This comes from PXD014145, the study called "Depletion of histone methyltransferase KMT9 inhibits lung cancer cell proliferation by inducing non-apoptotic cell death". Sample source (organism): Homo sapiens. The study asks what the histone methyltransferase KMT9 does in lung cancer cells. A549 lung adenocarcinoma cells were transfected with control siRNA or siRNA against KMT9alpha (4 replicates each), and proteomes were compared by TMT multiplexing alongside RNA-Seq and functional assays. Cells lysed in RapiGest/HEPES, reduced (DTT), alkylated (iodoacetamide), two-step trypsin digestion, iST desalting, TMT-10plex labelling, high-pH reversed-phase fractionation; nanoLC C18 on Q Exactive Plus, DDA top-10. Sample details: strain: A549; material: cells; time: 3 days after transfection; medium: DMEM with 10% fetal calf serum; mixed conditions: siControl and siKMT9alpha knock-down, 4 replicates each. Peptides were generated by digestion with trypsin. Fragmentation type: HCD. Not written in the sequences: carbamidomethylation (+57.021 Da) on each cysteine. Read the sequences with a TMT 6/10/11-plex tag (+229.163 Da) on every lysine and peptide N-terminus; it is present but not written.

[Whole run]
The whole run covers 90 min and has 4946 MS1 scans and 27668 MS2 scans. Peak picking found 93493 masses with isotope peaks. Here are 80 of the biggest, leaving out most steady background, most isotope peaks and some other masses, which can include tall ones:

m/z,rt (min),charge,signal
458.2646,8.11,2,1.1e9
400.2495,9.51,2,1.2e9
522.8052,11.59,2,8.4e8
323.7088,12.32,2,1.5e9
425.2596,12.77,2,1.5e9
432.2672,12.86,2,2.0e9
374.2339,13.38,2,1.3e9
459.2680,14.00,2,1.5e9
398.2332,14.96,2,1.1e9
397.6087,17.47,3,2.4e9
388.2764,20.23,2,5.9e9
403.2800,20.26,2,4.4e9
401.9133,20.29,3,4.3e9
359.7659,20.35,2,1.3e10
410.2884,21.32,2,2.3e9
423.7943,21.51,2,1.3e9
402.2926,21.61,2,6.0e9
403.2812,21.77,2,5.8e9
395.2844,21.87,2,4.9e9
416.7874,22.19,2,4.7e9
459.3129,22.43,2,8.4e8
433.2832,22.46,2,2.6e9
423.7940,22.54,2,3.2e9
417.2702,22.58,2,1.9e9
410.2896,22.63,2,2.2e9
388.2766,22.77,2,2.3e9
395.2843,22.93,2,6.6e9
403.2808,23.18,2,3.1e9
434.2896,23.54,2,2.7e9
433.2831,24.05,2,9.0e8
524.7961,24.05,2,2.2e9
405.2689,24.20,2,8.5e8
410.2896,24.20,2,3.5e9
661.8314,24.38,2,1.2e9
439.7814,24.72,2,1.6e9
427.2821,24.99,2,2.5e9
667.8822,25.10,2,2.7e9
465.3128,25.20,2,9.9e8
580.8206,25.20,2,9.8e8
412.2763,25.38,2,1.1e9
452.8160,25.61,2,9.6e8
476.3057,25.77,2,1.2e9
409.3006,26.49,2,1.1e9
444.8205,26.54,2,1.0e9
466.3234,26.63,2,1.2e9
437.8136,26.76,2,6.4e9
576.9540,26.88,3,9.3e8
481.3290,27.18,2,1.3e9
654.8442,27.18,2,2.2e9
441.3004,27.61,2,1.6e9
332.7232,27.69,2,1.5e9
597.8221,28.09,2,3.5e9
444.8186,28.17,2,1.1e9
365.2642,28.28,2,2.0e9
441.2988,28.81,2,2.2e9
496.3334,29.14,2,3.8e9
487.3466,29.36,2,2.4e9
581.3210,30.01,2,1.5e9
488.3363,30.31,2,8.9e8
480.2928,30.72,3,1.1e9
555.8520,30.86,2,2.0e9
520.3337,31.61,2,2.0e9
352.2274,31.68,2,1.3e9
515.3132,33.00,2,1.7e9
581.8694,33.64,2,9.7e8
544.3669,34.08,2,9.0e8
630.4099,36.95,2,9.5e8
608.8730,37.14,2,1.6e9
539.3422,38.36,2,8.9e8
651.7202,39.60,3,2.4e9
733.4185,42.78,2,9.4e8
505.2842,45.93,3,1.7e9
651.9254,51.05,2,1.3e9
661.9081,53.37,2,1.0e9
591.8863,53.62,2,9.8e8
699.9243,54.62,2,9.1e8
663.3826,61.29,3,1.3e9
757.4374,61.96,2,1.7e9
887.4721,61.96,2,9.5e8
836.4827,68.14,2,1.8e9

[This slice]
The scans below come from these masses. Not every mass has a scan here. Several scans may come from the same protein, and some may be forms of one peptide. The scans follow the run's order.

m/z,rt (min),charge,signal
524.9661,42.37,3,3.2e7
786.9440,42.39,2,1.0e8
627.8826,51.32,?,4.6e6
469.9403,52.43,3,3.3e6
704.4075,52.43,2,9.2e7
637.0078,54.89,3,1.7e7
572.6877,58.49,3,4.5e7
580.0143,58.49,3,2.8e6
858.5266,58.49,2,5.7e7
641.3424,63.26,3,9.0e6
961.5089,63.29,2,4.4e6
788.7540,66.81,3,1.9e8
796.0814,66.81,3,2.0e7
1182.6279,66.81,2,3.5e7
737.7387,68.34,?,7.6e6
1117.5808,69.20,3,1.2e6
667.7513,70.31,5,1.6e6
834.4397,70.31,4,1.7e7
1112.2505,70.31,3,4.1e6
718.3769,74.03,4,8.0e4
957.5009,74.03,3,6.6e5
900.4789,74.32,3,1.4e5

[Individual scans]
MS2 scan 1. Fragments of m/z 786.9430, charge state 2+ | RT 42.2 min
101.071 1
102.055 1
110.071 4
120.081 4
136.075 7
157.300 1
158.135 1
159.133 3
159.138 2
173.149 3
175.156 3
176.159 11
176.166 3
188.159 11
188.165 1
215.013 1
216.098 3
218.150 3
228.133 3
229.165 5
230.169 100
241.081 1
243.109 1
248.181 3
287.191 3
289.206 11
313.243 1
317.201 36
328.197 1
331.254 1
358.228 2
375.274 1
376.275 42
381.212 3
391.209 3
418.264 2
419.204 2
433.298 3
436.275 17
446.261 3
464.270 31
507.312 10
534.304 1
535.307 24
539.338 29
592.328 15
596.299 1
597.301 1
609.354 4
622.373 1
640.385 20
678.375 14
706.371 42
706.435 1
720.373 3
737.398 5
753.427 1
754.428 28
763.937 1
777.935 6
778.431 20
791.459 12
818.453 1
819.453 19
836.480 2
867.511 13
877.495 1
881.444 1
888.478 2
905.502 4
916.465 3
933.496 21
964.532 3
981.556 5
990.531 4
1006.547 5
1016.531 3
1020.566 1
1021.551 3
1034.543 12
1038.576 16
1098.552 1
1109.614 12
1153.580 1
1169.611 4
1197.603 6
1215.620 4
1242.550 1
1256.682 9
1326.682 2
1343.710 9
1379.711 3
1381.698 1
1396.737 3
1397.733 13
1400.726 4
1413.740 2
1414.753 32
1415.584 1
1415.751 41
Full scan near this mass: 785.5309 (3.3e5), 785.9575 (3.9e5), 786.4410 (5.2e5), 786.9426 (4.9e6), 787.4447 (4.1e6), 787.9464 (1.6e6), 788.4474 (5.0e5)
Best match: SFAGNLNTYK - 99%
Explained peaks: 120.08 (Imm-F), 136.08 (Imm-Y), 216.10 (int(NT)), 228.13 (int(NL)), 230.17 (intact tag), 243.11 (int(AGN)), 289.21 (a1), 317.20 (b1), 376.28 (y1), 436.28 (a2), 446.26 (b2-H2O), 464.27 (b2), 507.31 (a3), 535.31 (b3), 539.34 (y2), 592.33 (b4), 622.37 (y3-H2O), 640.39 (y3), 678.38 (a5), 706.37 (b5), 737.40 (y4-NH3), 754.43 (y4), 777.94 (prec-H2O++), 778.43 (prec-NH3++), 791.46 (a6), 819.45 (b6), 867.51 (y5), 905.50 (a7), 916.47 (b7-NH3), 933.50 (b7), 964.53 (y6-NH3), 981.56 (y6), 1006.55 (a8), 1016.53 (b8-H2O), 1020.57 (y7-H2O), 1021.55 (y7-NH3), 1034.54 (b8), 1038.58 (y7), 1109.61 (y8), 1169.61 (a9), 1197.60 (b9), 1256.68 (y9)

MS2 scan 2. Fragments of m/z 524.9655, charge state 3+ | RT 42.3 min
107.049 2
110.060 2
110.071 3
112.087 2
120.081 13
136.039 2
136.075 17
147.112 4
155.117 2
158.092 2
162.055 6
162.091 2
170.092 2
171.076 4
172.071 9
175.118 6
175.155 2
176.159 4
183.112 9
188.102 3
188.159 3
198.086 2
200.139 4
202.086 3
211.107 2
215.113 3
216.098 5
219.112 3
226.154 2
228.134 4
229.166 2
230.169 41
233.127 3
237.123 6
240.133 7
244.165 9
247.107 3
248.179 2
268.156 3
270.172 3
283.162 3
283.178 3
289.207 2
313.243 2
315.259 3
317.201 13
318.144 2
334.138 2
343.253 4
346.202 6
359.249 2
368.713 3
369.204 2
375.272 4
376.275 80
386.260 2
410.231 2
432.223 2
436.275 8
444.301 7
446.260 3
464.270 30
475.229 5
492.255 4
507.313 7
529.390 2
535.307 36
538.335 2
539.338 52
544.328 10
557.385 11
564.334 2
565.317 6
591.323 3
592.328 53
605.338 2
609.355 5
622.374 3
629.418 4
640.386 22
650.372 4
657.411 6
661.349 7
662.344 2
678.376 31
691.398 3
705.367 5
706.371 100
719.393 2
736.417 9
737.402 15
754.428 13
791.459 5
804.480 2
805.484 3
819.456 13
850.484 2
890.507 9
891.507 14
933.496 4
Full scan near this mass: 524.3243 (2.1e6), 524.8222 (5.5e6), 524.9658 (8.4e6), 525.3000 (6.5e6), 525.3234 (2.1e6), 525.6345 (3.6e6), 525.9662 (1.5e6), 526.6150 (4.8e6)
Same neutral mass as scan 1, in a different charge state and at about the same time. The peaks in common include that scan's b4, b5, b6, b7, y1, y2, y3 and y4.
Best match: SFAGNLNTYK - 99%
Explained peaks: 120.08 (Imm-F), 136.08 (Imm-Y), 172.07 (int(GN)), 188.10 (int(NT-CO)), 198.09 (int(NT-H2O)), 200.14 (int(NL-CO)), 216.10 (int(NT)), 219.11 (int(FA)), 228.13 (int(NL)), 230.17 (intact tag), 270.17 (y2++), 289.21 (a1), 317.20 (b1), 359.25 (y1-NH3), 368.71 (y4-H2O++), 369.20 (y4-NH3++), 376.28 (y1), 436.28 (a2), 446.26 (b2-H2O), 464.27 (b2), 507.31 (a3), 535.31 (b3), 539.34 (y2), 564.33 (a4), 592.33 (b4), 622.37 (y3-H2O), 640.39 (y3), 678.38 (a5), 706.37 (b5), 736.42 (y4-H2O), 737.40 (y4-NH3), 754.43 (y4), 791.46 (a6), 819.46 (b6), 850.48 (y5-NH3), 933.50 (b7)

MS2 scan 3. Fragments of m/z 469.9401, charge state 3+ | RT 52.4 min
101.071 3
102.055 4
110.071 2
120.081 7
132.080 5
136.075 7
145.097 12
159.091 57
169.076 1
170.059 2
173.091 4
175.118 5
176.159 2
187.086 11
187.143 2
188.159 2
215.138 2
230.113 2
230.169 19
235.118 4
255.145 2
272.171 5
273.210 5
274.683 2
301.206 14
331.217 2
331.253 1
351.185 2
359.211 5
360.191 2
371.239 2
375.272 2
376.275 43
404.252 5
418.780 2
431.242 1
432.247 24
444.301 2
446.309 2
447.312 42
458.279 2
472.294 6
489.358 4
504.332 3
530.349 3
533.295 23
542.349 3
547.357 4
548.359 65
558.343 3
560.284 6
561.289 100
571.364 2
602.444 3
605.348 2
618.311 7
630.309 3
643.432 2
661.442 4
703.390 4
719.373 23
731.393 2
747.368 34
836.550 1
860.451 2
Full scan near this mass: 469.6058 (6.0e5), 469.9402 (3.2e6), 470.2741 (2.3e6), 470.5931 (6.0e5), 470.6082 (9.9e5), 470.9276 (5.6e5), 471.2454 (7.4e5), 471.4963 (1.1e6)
Best match: AMEWITAK - 99%
Explained peaks: 102.06 (Imm-E), 145.10 (int(TA-CO)), 159.09 (Imm-W), 173.09 (int(TA)), 187.14 (int(IT-CO)), 215.14 (int(IT)), 230.17 (intact tag), 273.21 (a1), 274.68 (y3++), 301.21 (b1), 376.28 (y1), 404.25 (a2), 432.25 (b2), 447.31 (y2), 530.35 (y3-H2O), 533.30 (a3), 548.36 (y3), 561.29 (b3), 643.43 (y4-H2O), 661.44 (y4), 719.37 (a4), 747.37 (b4), 860.45 (b5)

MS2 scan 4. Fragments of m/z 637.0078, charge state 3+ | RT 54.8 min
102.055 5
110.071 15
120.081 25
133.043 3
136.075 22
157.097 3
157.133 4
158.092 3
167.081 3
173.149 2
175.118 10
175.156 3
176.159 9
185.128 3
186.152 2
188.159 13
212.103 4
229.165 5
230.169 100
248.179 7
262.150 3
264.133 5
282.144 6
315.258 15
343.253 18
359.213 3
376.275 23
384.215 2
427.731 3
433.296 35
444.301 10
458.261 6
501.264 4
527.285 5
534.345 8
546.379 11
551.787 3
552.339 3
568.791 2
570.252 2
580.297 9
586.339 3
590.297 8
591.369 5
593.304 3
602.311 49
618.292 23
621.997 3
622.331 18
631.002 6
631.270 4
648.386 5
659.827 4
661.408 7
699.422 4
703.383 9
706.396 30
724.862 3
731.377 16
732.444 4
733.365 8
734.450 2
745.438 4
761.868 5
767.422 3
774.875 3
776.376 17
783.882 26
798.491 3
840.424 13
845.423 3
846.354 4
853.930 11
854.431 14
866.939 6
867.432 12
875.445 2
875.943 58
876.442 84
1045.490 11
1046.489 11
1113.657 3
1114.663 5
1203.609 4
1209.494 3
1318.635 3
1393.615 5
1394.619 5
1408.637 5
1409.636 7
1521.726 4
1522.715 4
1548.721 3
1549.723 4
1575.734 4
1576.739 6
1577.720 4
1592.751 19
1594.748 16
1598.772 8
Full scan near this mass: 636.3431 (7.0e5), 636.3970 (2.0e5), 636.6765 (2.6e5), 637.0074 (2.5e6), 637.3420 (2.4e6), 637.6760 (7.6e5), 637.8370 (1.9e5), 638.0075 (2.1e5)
Best match: no peptide assigned

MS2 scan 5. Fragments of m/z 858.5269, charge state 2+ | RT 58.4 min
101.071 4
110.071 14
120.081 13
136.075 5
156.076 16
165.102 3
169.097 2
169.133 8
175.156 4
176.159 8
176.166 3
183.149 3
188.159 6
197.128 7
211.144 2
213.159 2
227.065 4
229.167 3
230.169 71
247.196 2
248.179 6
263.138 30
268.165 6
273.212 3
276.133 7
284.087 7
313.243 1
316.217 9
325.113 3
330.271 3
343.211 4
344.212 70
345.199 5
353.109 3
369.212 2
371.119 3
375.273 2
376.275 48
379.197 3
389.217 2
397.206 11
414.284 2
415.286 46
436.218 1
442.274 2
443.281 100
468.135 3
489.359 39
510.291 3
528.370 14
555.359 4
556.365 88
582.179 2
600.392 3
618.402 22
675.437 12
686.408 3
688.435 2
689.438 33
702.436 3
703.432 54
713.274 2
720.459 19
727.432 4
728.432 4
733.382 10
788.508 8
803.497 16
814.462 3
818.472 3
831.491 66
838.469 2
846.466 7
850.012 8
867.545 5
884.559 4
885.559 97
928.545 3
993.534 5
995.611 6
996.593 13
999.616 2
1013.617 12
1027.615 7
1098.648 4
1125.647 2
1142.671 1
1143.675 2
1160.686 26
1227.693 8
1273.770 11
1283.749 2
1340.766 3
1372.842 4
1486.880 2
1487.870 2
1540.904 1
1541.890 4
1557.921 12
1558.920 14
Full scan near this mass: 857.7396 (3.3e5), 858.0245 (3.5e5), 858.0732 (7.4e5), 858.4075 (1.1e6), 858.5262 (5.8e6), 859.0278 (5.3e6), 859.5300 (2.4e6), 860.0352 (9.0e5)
Best match: NVIFQPVAELK - 99%
Explained peaks: 101.07 (Imm-Q), 120.08 (Imm-F), 169.13 (int(PV-CO)), 197.13 (int(PV)), 213.16 (int(VI)), 230.17 (intact tag), 268.17 (int(PVA)), 276.13 (int(FQ)), 316.22 (a1), 344.21 (b1), 376.28 (y1), 389.22 (int(IFQ)), 397.21 (int(PVAE)), 415.29 (a2), 443.28 (b2), 489.36 (y2), 510.29 (int(PVAEL)), 528.37 (a3), 556.37 (b3), 600.39 (y3-H2O), 618.40 (y3), 675.44 (a4), 686.41 (b4-NH3), 689.44 (y4), 703.43 (b4), 788.51 (y5), 803.50 (a5), 814.46 (b5-NH3), 831.49 (b5), 850.01 (prec-NH3++), 867.55 (y6-H2O), 885.56 (y6), 928.55 (b6), 995.61 (y7-H2O), 996.59 (y7-NH3), 999.62 (a7), 1013.62 (y7), 1027.62 (b7), 1098.65 (b8), 1142.67 (y8-H2O), 1160.69 (y8), 1227.69 (b9), 1273.77 (y9), 1340.77 (b10), 1372.84 (y10)

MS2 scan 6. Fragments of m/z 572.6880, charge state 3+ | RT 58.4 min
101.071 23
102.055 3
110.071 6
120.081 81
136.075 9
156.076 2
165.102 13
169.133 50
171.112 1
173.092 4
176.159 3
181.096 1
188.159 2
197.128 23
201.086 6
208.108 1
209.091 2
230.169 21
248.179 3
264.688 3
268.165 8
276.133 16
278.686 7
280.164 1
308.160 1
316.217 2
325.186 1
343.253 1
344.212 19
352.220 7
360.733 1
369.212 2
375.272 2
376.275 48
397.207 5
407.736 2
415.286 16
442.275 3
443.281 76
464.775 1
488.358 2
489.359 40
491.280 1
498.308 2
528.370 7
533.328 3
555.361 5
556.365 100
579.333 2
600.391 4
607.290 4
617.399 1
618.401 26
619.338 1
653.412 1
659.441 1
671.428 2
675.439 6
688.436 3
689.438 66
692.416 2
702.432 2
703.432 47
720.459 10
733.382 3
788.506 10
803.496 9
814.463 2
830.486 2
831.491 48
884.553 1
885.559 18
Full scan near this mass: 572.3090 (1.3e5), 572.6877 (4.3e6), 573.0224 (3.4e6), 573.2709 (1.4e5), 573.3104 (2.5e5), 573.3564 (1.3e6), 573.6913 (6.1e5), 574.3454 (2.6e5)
The same neutral mass as scan 5, at another charge and at about the same time. The peaks in common include scan 5's b4, b5, y1, y2, y3, y4, y5 and y6.
Best match: NVIFQPVAELK - 99%
Explained peaks: 101.07 (Imm-Q), 102.06 (Imm-E), 120.08 (Imm-F), 169.13 (int(PV-CO)), 171.11 (int(VA)), 173.09 (int(AE-CO)), 197.13 (int(PV)), 201.09 (int(AE)), 230.17 (intact tag), 268.17 (int(PVA)), 276.13 (int(FQ)), 316.22 (a1), 325.19 (int(QPV)), 344.21 (b1), 376.28 (y1), 397.21 (int(PVAE)), 415.29 (a2), 443.28 (b2), 489.36 (y2), 498.31 (y7-H2O++), 528.37 (a3), 556.37 (b3), 600.39 (y3-H2O), 618.40 (y3), 671.43 (y4-H2O), 675.44 (a4), 689.44 (y4), 703.43 (b4), 788.51 (y5), 803.50 (a5), 814.46 (b5-NH3), 831.49 (b5), 885.56 (y6)

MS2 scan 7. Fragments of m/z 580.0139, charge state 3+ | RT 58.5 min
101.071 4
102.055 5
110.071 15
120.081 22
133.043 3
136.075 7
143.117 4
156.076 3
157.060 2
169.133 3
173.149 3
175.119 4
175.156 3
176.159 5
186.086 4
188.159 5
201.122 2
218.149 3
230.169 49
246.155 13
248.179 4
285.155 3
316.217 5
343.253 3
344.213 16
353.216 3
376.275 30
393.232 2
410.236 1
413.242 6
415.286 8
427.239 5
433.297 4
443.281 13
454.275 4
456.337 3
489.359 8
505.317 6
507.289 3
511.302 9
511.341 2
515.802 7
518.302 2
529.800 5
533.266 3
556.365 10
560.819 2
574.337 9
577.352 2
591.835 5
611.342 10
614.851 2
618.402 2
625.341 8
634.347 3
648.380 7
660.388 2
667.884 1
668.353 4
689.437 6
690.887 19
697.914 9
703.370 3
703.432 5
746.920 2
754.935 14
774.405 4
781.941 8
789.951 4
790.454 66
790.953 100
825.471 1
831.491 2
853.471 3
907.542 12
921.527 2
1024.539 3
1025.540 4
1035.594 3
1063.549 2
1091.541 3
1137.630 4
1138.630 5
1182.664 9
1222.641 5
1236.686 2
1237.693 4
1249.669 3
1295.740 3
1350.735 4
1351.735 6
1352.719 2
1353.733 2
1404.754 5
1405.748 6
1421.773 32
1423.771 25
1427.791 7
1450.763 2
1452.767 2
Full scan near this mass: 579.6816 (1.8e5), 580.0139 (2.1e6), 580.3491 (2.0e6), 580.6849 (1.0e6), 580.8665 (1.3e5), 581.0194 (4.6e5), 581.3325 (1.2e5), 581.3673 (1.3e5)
Best match: unidentified

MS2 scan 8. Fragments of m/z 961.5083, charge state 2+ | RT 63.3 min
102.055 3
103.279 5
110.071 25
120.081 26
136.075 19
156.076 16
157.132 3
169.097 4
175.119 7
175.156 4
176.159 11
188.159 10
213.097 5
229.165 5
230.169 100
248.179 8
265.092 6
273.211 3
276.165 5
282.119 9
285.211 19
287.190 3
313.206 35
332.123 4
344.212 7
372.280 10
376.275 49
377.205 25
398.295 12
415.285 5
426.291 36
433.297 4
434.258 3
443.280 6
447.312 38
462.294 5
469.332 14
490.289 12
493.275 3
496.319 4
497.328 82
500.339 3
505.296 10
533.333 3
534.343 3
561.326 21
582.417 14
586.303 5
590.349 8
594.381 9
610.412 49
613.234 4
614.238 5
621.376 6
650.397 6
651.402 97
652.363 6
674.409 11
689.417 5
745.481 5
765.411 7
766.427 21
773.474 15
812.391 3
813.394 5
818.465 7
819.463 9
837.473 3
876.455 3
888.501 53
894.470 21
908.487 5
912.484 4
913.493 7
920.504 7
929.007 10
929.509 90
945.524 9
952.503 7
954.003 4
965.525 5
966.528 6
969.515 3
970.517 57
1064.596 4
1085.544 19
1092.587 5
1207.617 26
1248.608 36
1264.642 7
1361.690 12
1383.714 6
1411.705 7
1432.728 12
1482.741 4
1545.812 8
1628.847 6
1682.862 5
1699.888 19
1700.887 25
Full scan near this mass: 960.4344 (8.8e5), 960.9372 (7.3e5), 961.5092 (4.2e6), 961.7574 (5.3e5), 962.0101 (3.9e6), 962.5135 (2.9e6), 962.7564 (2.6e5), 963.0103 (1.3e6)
Best match: M[+15.9949]LAIYDGFDGFAK - 99%
Explained peaks: 120.08 (Imm-F), 136.08 (Imm-Y), 230.17 (intact tag), 376.28 (y1), 377.21 (b1), 426.29 (b2-CH4SO), 447.31 (y2), 462.29 (a2), 490.29 (b2), 497.33 (b3-CH4SO), 533.33 (a3), 561.33 (b3), 594.38 (y3), 610.41 (b4-CH4SO), 651.40 (y4), 674.41 (b4), 766.43 (y5), 773.47 (b5-CH4SO), 819.46 (b5-H2O), 837.47 (b5), 888.50 (b6-CH4SO), 913.49 (y6), 929.51 (prec-CH4SO++), 945.52 (b7-CH4SO), 952.50 (b6), 970.52 (y7), 1085.54 (y8), 1092.59 (b8-CH4SO), 1207.62 (b9-CH4SO), 1248.61 (y9), 1264.64 (b10-CH4SO), 1361.69 (y10), 1411.71 (b11-CH4SO), 1432.73 (y11), 1482.74 (b12-CH4SO), 1545.81 (y12)

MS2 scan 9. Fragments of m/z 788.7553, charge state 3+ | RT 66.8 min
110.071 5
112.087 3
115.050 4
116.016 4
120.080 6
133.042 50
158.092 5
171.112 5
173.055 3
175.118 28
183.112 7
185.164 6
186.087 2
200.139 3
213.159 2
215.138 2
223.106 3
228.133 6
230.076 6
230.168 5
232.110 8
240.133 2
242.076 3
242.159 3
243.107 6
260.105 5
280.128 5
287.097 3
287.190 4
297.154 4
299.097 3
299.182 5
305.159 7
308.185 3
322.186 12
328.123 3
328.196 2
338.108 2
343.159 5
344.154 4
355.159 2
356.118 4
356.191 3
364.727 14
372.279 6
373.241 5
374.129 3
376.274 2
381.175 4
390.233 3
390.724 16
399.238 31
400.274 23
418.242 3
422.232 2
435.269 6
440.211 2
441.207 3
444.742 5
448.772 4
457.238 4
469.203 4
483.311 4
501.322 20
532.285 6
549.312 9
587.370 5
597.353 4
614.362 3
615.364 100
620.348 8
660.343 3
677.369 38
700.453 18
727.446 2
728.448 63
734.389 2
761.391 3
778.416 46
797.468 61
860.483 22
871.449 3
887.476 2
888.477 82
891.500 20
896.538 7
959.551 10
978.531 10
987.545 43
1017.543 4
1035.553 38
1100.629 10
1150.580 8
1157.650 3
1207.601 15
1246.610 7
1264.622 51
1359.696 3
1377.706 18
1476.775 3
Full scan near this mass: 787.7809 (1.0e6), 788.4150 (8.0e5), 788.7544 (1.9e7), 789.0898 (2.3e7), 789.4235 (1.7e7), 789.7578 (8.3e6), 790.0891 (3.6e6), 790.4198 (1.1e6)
Best match: GITNLCVIGGDGSLTGANLFR - 60%; else GITNLCVIGGDGSLTGANIFR - 40%
Mass alone cannot separate the I and L versions.
Explained peaks for the first candidate: 112.09 (Imm-R-NH3), 115.05 (int(GG)), 120.08 (Imm-F), 133.04 (Imm-C(cam)), 158.09 (y1-NH3), 171.11 (int(IG)), 173.06 (int(GD)), 175.12 (y1), 185.16 (int(VI-CO)), 186.09 (int(AN)), 200.14 (int(NL-CO)), 213.16 (int(VI)), 215.14 (int(IT)), 228.13 (int(NL)), 230.08 (int(GGD)), 230.17 (intact tag), 232.11 (int(CV-CO)), 243.11 (int(GAN)), 260.11 (int(CV)), 287.10 (int(GGDG)), 287.19 (b1), 305.16 (y2-NH3), 322.19 (y2), 343.16 (int(IGGD)), 344.15 (int(TGAN)), 356.19 (int(GANL)), 372.28 (a2), 400.27 (b2), 418.24 (y3-NH3), 435.27 (y3), 483.31 (b3-H2O), 501.32 (b3), 532.29 (y4-NH3), 549.31 (y4), 587.37 (a4), 597.35 (b4-H2O), 615.36 (b4), 620.35 (y5), 660.34 (y6-NH3), 677.37 (y6), 700.45 (a5), 728.45 (b5), 761.39 (y7-NH3), 778.42 (y7), 860.48 (a6), 871.45 (b6-NH3), 888.48 (b6), 891.50 (y8), 959.55 (a7), 978.53 (y9), 987.55 (b7), 1017.54 (y10-H2O), 1035.55 (y10), 1100.63 (b8), 1150.58 (y11), 1157.65 (b9), 1207.60 (y12), 1246.61 (y13-H2O), 1264.62 (y13), 1359.70 (y14-H2O), 1377.71 (y14), 1476.78 (y15)

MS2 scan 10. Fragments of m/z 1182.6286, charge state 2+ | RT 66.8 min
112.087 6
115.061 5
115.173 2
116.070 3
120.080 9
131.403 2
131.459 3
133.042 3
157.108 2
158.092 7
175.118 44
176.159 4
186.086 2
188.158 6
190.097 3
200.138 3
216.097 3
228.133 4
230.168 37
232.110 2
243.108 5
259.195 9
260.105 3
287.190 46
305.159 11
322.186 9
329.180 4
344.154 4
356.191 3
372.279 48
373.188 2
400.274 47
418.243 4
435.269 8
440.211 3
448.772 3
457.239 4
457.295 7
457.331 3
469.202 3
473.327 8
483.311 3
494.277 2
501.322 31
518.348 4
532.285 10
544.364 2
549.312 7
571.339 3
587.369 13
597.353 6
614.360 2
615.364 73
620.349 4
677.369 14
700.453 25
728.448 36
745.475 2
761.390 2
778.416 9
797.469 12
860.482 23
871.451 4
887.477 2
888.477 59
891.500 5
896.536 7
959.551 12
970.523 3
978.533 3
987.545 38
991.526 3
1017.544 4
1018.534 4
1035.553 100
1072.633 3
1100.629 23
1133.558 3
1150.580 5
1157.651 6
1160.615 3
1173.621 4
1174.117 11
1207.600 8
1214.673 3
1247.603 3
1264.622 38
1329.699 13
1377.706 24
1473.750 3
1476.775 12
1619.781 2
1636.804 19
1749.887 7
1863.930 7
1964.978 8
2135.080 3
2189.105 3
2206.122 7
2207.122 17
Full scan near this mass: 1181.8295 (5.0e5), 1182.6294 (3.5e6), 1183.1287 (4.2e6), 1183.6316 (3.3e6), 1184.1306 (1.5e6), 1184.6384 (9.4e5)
Best match: GITNLCVIGGDGSLTGANLFR - 60%; else GITNLCVIGGDGSLTGANIFR - 40%
Mass alone cannot separate the I and L versions.
Explained peaks for the first candidate: 112.09 (Imm-R-NH3), 120.08 (Imm-F), 133.04 (Imm-C(cam)), 157.11 (y1-H2O), 158.09 (y1-NH3), 175.12 (y1), 186.09 (int(AN)), 200.14 (int(NL-CO)), 216.10 (int(TN)), 228.13 (int(NL)), 230.17 (intact tag), 232.11 (int(CV-CO)), 243.11 (int(GAN)), 259.20 (a1), 260.11 (int(CV)), 287.19 (b1), 305.16 (y2-NH3), 322.19 (y2), 329.18 (int(ITN)), 344.15 (int(TGAN)), 356.19 (int(GANL)), 372.28 (a2), 373.19 (int(LCV)), 400.27 (b2), 418.24 (y3-NH3), 435.27 (y3), 473.33 (a3), 483.31 (b3-H2O), 501.32 (b3), 532.29 (y4-NH3), 549.31 (y4), 587.37 (a4), 597.35 (b4-H2O), 615.36 (b4), 620.35 (y5), 677.37 (y6), 700.45 (a5), 728.45 (b5), 761.39 (y7-NH3), 778.42 (y7), 860.48 (a6), 871.45 (b6-NH3), 888.48 (b6), 891.50 (y8), 959.55 (a7), 970.52 (b7-NH3), 978.53 (y9), 987.55 (b7), 1017.54 (y10-H2O), 1018.53 (y10-NH3), 1035.55 (y10), 1072.63 (a8), 1100.63 (b8), 1133.56 (y11-NH3), 1150.58 (y11), 1157.65 (b9), 1173.62 (prec-H2O++), 1174.12 (prec-NH3++), 1207.60 (y12), 1214.67 (b10), 1247.60 (y13-NH3), 1264.62 (y13), 1329.70 (b11), 1377.71 (y14), 1473.75 (b13), 1476.78 (y15), 1619.78 (y16-NH3), 1636.80 (y16), 1749.89 (y17), 1863.93 (y18), 1964.98 (y19)

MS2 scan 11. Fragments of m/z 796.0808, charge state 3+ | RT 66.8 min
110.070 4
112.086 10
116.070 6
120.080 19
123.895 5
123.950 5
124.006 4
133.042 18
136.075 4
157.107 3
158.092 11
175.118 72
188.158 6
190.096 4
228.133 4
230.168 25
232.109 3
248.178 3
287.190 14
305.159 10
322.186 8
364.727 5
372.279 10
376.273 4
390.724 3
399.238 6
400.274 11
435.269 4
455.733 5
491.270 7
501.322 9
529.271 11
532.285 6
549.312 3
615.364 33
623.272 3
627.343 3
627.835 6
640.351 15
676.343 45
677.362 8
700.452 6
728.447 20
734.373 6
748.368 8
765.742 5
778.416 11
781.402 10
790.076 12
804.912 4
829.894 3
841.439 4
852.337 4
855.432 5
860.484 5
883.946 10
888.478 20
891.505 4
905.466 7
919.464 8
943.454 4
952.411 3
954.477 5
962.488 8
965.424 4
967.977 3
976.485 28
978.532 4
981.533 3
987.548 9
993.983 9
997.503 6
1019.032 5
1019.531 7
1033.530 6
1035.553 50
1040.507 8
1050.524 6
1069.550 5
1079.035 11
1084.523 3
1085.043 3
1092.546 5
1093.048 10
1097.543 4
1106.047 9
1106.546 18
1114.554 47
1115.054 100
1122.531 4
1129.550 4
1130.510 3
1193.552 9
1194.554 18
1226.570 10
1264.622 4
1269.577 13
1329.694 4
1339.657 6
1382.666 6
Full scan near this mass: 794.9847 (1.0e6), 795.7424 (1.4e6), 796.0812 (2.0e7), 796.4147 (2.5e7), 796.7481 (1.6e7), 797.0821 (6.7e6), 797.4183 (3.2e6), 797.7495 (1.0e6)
Best match: GITNLCVIGGDGSLTGANLFR with a sodium ion in place of a proton (+21.982 Da); the site is not settled - 90%
Explained peaks: 112.09 (Imm-R-NH3), 120.08 (Imm-F), 133.04 (Imm-C(cam)), 157.11 (y1-H2O), 158.09 (y1-NH3), 175.12 (y1), 228.13 (int(IGG)), 230.17 (intact tag), 287.19 (b1), 305.16 (y2-NH3), 322.19 (y2), 372.28 (a2), 400.27 (b2), 435.27 (y3), 501.32 (b3), 532.29 (y4-NH3), 549.31 (y4), 615.36 (b4), 700.45 (a5), 728.45 (b5), 778.42 (y7), 790.08 (prec-H2O+++), 829.89 (y16++), 860.48 (a6), 888.48 (b6), 891.51 (y8), 943.45 (y18++), 978.53 (y9), 987.55 (b7), 993.98 (y19++), 1035.55 (y10), 1050.52 (y20++), 1269.58 (y13-NH3), 1382.67 (y14-NH3)

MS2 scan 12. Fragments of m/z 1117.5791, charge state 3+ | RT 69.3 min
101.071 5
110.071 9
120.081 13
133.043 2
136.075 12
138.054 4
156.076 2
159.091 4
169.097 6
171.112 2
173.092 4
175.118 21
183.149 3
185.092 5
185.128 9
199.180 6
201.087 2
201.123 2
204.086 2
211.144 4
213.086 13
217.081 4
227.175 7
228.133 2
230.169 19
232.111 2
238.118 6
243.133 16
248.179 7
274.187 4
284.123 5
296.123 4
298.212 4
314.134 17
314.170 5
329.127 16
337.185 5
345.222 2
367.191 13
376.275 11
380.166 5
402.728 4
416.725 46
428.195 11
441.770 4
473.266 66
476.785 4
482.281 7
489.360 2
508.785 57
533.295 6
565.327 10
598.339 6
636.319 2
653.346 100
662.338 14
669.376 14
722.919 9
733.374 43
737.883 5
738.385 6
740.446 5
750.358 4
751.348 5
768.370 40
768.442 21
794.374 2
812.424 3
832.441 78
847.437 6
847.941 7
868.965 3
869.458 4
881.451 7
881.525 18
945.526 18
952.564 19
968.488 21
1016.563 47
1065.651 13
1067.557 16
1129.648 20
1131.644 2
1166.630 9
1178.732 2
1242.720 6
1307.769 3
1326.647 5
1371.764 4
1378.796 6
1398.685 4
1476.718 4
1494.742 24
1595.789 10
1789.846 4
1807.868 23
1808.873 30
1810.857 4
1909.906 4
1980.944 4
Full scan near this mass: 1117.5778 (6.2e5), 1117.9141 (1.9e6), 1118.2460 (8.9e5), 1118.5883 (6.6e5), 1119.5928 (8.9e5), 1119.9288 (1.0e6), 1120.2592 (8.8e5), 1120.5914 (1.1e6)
Best match: M[+15.9949]GVEAVIALLEATPDTPACVVSLN[+0.9840]GNHAVR - 99%
Explained peaks: 110.07 (Imm-H), 133.04 (Imm-C(cam)), 169.10 (int(PA)), 171.11 (int(AV)), 173.09 (int(AT)), 175.12 (y1), 185.09 (int(PD-CO)), 185.13 (int(IA)), 199.18 (int(LL-CO)), 201.09 (int(EA)), 201.12 (int(SL)), 213.09 (int(PD)), 217.08 (int(DT)), 227.18 (int(LL)), 230.17 (intact tag), 243.13 (int(LE)), 274.19 (y2), 296.12 (int(TPD-H2O)), 298.21 (int(IAL)), 314.13 (int(TPD)), 314.17 (int(LEA)), 329.13 (int(PAC)), 345.22 (y3), 380.17 (int(GNHA)), 428.20 (int(PACV)), 482.28 (y4), 533.30 (b3), 598.34 (b4-CH4SO), 636.32 (y6-NH3), 653.35 (y6), 662.34 (b4), 669.38 (b5-CH4SO), 733.37 (b5), 751.35 (y7-NH3), 768.37 (y7), 768.44 (b6-CH4SO), 832.44 (b6), 881.45 (y8), 881.53 (b7-CH4SO), 945.53 (b7), 952.56 (b8-CH4SO), 968.49 (y9), 1016.56 (b8), 1065.65 (b9-CH4SO), 1067.56 (y10), 1129.65 (b9), 1166.63 (y11), 1178.73 (b10-CH4SO), 1242.72 (b10), 1307.77 (b11-CH4SO), 1326.65 (y12), 1371.76 (b11), 1476.72 (y14-H2O), 1494.74 (y14), 1595.79 (y15), 1789.85 (y17-H2O), 1807.87 (y17), 1808.87 (y17 M+1)

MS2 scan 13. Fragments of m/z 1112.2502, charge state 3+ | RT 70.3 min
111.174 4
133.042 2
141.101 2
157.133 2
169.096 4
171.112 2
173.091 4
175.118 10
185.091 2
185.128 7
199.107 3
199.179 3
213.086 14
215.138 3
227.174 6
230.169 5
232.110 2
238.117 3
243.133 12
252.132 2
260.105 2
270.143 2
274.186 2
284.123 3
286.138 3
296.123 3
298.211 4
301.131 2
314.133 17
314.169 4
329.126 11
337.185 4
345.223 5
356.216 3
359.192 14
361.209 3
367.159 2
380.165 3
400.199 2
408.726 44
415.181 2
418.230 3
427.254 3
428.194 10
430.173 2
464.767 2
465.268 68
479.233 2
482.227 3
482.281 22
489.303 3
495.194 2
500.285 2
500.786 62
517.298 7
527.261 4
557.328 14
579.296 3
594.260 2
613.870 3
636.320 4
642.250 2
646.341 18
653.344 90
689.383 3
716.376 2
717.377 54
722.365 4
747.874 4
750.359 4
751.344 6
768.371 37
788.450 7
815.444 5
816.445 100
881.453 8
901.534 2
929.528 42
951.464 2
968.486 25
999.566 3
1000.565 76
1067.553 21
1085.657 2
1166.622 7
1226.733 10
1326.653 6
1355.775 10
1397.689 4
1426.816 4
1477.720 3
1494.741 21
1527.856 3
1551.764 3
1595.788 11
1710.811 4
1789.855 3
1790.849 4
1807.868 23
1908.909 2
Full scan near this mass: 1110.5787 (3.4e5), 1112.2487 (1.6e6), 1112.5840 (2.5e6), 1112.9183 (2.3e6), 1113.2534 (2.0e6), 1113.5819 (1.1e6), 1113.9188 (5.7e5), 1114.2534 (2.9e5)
Against scan 12, this peptide measures about 15.99 Da lighter. The peaks in common include that scan's y8, y9, y10, y11, y12, y14, y15 and y17. Moved by the same mass: scan 12's b3 to 517.30, b4 to 646.34, b5 to 717.38, b6 to 816.45, b7 to 929.53.
Best match: MGVEAVIALLEATPDTPACVVSLN[+0.9840]GNHAVR - 99%
Explained peaks: 133.04 (Imm-C(cam)), 141.10 (int(PA-CO)), 157.13 (int(IA-CO)), 169.10 (int(PA)), 171.11 (int(AV)), 173.09 (int(AT)), 175.12 (y1), 185.09 (int(PD-CO)), 185.13 (int(IA)), 199.11 (int(TP)), 199.18 (int(LL-CO)), 213.09 (int(PD)), 215.14 (int(LE-CO)), 227.17 (int(LL)), 230.17 (intact tag), 232.11 (int(CV-CO)), 243.13 (int(LE)), 252.13 (int(ATP-H2O)), 260.11 (int(CV)), 270.14 (int(ATP)), 274.19 (y2), 286.14 (int(GVE)), 296.12 (int(TPD-H2O)), 298.21 (int(IAL)), 314.13 (int(TPD)), 314.17 (int(LEA)), 329.13 (int(PAC)), 345.22 (y3), 356.22 (int(LLE)), 361.21 (b1), 380.17 (int(GNHA)), 415.18 (int(TPDT)), 418.23 (b2), 427.25 (int(ALLE)), 428.19 (int(PACV)), 430.17 (int(TPAC)), 482.28 (y4), 489.30 (a3), 517.30 (b3), 527.26 (int(PACVV)), 579.30 (y5-NH3), 636.32 (y6-NH3), 642.25 (int(PDTPAC)), 646.34 (b4), 653.34 (y6), 689.38 (a5), 717.38 (b5), 747.87 (y14++), 751.34 (y7-NH3), 768.37 (y7), 788.45 (a6), 816.45 (b6), 881.45 (y8), 901.53 (a7), 929.53 (b7), 951.46 (y9-NH3), 968.49 (y9), 1000.57 (b8), 1067.55 (y10), 1166.62 (y11), 1226.73 (b10), 1326.65 (y12), 1355.78 (b11), 1397.69 (y13), 1426.82 (b12), 1477.72 (y14-NH3), 1494.74 (y14), 1527.86 (b13), 1595.79 (y15), 1710.81 (y16), 1789.86 (y17-H2O), 1790.85 (y17-NH3), 1807.87 (y17), 1908.91 (y18)

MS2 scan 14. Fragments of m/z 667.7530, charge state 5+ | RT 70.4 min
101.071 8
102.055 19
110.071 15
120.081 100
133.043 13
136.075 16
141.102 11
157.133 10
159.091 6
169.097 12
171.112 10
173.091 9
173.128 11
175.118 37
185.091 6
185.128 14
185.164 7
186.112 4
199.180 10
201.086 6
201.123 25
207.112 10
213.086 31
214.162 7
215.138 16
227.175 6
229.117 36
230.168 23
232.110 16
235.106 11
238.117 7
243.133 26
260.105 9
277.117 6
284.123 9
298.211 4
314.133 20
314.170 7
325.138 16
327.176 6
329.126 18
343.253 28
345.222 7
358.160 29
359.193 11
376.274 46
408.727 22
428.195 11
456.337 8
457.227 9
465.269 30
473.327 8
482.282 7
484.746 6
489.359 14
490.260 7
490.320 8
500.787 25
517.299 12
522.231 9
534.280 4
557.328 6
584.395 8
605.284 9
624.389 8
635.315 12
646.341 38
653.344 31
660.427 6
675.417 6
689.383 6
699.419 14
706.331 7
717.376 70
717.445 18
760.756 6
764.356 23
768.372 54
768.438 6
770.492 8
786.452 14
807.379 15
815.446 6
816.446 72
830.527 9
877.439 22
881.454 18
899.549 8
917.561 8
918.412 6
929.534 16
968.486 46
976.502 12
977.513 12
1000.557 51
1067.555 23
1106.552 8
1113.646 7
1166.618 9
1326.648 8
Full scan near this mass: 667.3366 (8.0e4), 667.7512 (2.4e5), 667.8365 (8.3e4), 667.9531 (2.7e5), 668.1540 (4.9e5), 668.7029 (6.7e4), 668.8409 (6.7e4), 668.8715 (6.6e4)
The same neutral mass as scan 13, at another charge and at about the same time. The peaks in common include scan 13's y4, y6, y7, y8, y9, y10, y11 and y12.
Best match: MGVEAVIALLEATPDTPACVVSLN[+0.9840]GNHAVR - 99%
Explained peaks: 102.06 (Imm-E), 110.07 (Imm-H), 133.04 (Imm-C(cam)), 175.12 (y1), 230.17 (intact tag), 298.21 (int(IAL)), 314.13 (int(TPD)), 314.17 (int(LEA)), 327.18 (y6++), 329.13 (int(PAC)), 345.22 (y3), 428.20 (int(PACV)), 482.28 (y4), 484.75 (y9++), 517.30 (b3), 534.28 (y10++), 646.34 (b4), 653.34 (y6), 689.38 (a5), 717.38 (b5), 768.37 (y7), 816.45 (b6), 881.45 (y8), 929.53 (b7), 968.49 (y9), 1000.56 (b8), 1067.56 (y10), 1113.65 (b9), 1166.62 (y11), 1326.65 (y12)

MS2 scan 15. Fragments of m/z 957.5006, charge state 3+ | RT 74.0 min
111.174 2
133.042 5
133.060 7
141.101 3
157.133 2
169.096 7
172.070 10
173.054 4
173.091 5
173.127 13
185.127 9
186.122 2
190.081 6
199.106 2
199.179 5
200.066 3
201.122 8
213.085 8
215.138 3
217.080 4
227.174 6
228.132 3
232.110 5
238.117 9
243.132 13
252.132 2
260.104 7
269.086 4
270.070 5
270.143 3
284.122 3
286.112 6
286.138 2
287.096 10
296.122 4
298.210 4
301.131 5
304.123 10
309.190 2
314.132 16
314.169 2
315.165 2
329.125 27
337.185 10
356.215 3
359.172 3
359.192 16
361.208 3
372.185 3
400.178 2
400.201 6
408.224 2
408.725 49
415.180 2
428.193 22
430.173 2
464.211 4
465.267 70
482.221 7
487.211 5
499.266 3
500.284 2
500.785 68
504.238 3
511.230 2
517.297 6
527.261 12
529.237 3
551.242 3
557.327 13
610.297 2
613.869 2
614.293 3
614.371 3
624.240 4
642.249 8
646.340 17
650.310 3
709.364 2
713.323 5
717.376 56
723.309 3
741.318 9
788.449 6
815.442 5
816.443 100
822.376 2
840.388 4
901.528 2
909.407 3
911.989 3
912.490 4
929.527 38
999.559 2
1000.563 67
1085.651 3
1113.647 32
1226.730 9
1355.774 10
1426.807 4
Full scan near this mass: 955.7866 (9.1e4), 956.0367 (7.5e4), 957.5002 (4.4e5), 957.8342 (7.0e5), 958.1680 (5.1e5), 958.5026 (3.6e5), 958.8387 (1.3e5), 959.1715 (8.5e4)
Compared with scan 14, this peptide measures about 464.25 Da lighter. Recurring here: that scan's b3, b4, b5, b6, b7, b8 and b9. Moved by the same mass: that scan's y7 to 304.12 (y3 here), y9 to 504.24 (y5 here).
Best match: MGVEAVIALLEATPDTPACVVSLNGN - 99%
Explained peaks: 133.04 (Imm-C(cam)), 133.06 (y1), 172.07 (y2-H2O), 173.05 (y2-NH3), 190.08 (y2), 252.13 (int(ATP-H2O)), 270.14 (int(ATP)), 286.11 (y3-H2O), 286.14 (int(GVE)), 287.10 (y3-NH3), 296.12 (int(TPD-H2O)), 298.21 (int(IAL)), 304.12 (y3), 314.13 (int(TPD)), 314.17 (int(LEA)), 315.17 (int(SLN)), 329.13 (int(PAC)), 356.22 (int(LLE)), 359.17 (int(CVV)), 361.21 (b1), 372.19 (int(SLNG)), 400.18 (y4-NH3), 415.18 (int(TPDT)), 428.19 (int(PACV)), 430.17 (int(TPAC)), 482.22 (int(PDTPA)), 487.21 (y5-NH3), 504.24 (y5), 517.30 (b3), 527.26 (int(PACVV)), 614.29 (int(PACVVS)), 642.25 (int(PDTPAC)), 646.34 (b4), 717.38 (b5), 788.45 (a6), 816.44 (b6), 901.53 (a7), 929.53 (b7), 1000.56 (b8), 1085.65 (a9), 1113.65 (b9), 1226.73 (b10), 1355.77 (b11), 1426.81 (b12)

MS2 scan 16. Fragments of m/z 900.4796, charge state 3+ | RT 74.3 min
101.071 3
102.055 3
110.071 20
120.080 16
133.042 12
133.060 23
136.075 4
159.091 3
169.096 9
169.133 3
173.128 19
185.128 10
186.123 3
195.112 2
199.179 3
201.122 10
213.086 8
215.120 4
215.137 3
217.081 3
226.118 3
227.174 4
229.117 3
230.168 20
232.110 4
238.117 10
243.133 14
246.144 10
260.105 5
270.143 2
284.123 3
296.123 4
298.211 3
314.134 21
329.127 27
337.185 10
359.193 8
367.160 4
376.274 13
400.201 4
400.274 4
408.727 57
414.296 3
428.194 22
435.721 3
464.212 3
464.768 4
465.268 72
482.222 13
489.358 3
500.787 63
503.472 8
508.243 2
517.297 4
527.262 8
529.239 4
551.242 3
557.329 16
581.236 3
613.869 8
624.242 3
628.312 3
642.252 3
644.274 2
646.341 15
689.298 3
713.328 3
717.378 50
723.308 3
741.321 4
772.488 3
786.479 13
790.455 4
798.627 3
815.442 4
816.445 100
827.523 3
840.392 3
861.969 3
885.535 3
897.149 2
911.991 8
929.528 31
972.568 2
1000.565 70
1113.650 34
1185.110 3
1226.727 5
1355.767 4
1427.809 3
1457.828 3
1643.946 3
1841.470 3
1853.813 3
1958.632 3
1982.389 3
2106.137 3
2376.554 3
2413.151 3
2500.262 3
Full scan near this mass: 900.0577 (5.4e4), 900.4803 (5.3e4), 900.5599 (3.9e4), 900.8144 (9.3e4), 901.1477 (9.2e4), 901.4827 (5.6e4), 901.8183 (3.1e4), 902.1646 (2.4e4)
Compared with scan 15, this peptide measures about 171.06 Da lighter. The peaks in common include scan 15's b5, b6, b7, b8, b9, b10, b11 and y1.
Best match: MGVEAVIALLEATPDTPACVVSLN - 90%
Explained peaks: 102.06 (Imm-E), 133.04 (Imm-C(cam)), 133.06 (y1), 229.12 (y2-NH3), 230.17 (intact tag), 246.14 (y2), 270.14 (int(ATP)), 296.12 (int(TPD-H2O)), 298.21 (int(IAL)), 314.13 (int(TPD)), 329.13 (int(PAC)), 428.19 (int(PACV)), 482.22 (int(PDTPA)), 517.30 (b3), 527.26 (int(PACVV)), 642.25 (int(PDTPAC)), 646.34 (b4), 717.38 (b5), 816.45 (b6), 929.53 (b7), 972.57 (a8), 1000.57 (b8), 1113.65 (b9), 1226.73 (b10), 1355.77 (b11)

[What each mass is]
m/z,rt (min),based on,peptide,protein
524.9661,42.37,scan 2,SFAGNLNTYK,PFKP
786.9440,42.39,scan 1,SFAGNLNTYK,PFKP
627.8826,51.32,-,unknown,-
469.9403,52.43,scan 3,AMEWITAK,PFKP
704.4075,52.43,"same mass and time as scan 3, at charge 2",AMEWITAK,PFKP
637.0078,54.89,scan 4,unknown,-
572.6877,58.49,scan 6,NVIFQPVAELK,PFKP
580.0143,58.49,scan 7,unknown,-
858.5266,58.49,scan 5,NVIFQPVAELK,PFKP
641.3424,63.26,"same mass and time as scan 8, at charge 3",M[+15.9949]LAIYDGFDGFAK,PFKP
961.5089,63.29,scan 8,M[+15.9949]LAIYDGFDGFAK,PFKP
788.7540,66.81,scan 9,GITNLCVIGGDGSLTGANLFR (I or L uncertain),PFKP (or a close relative)
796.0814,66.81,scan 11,GITNLCVIGGDGSLTGANLFR with a sodium ion in place of a proton (+21.982 Da) (unlocalised),PFKP (or a close relative)
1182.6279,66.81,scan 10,GITNLCVIGGDGSLTGANLFR (I or L uncertain),PFKP (or a close relative)
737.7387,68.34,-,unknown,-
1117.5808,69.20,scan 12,M[+15.9949]GVEAVIALLEATPDTPACVVSLN[+0.9840]GNHAVR,PFKP
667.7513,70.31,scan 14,MGVEAVIALLEATPDTPACVVSLN[+0.9840]GNHAVR,PFKP
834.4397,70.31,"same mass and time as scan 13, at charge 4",MGVEAVIALLEATPDTPACVVSLN[+0.9840]GNHAVR,PFKP
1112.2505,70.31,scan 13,MGVEAVIALLEATPDTPACVVSLN[+0.9840]GNHAVR,PFKP
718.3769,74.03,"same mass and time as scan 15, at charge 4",MGVEAVIALLEATPDTPACVVSLNGN,PFKP
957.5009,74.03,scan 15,MGVEAVIALLEATPDTPACVVSLNGN,PFKP
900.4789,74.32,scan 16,MGVEAVIALLEATPDTPACVVSLN,PFKP

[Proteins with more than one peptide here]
- Scans 1, 2, 3, 5, 6, 8, 9, 10, 11, 12, 13, 14, 15 and 16: 8 peptides of ATP-dependent 6-phosphofructokinase, platelet type (PFKP, Q01813). These scans cover residues 118-138, 325-354, 386-395, 443-455, 693-700 and 726-736 of its 784 residues. 1 of the peptides could also come from a close relative.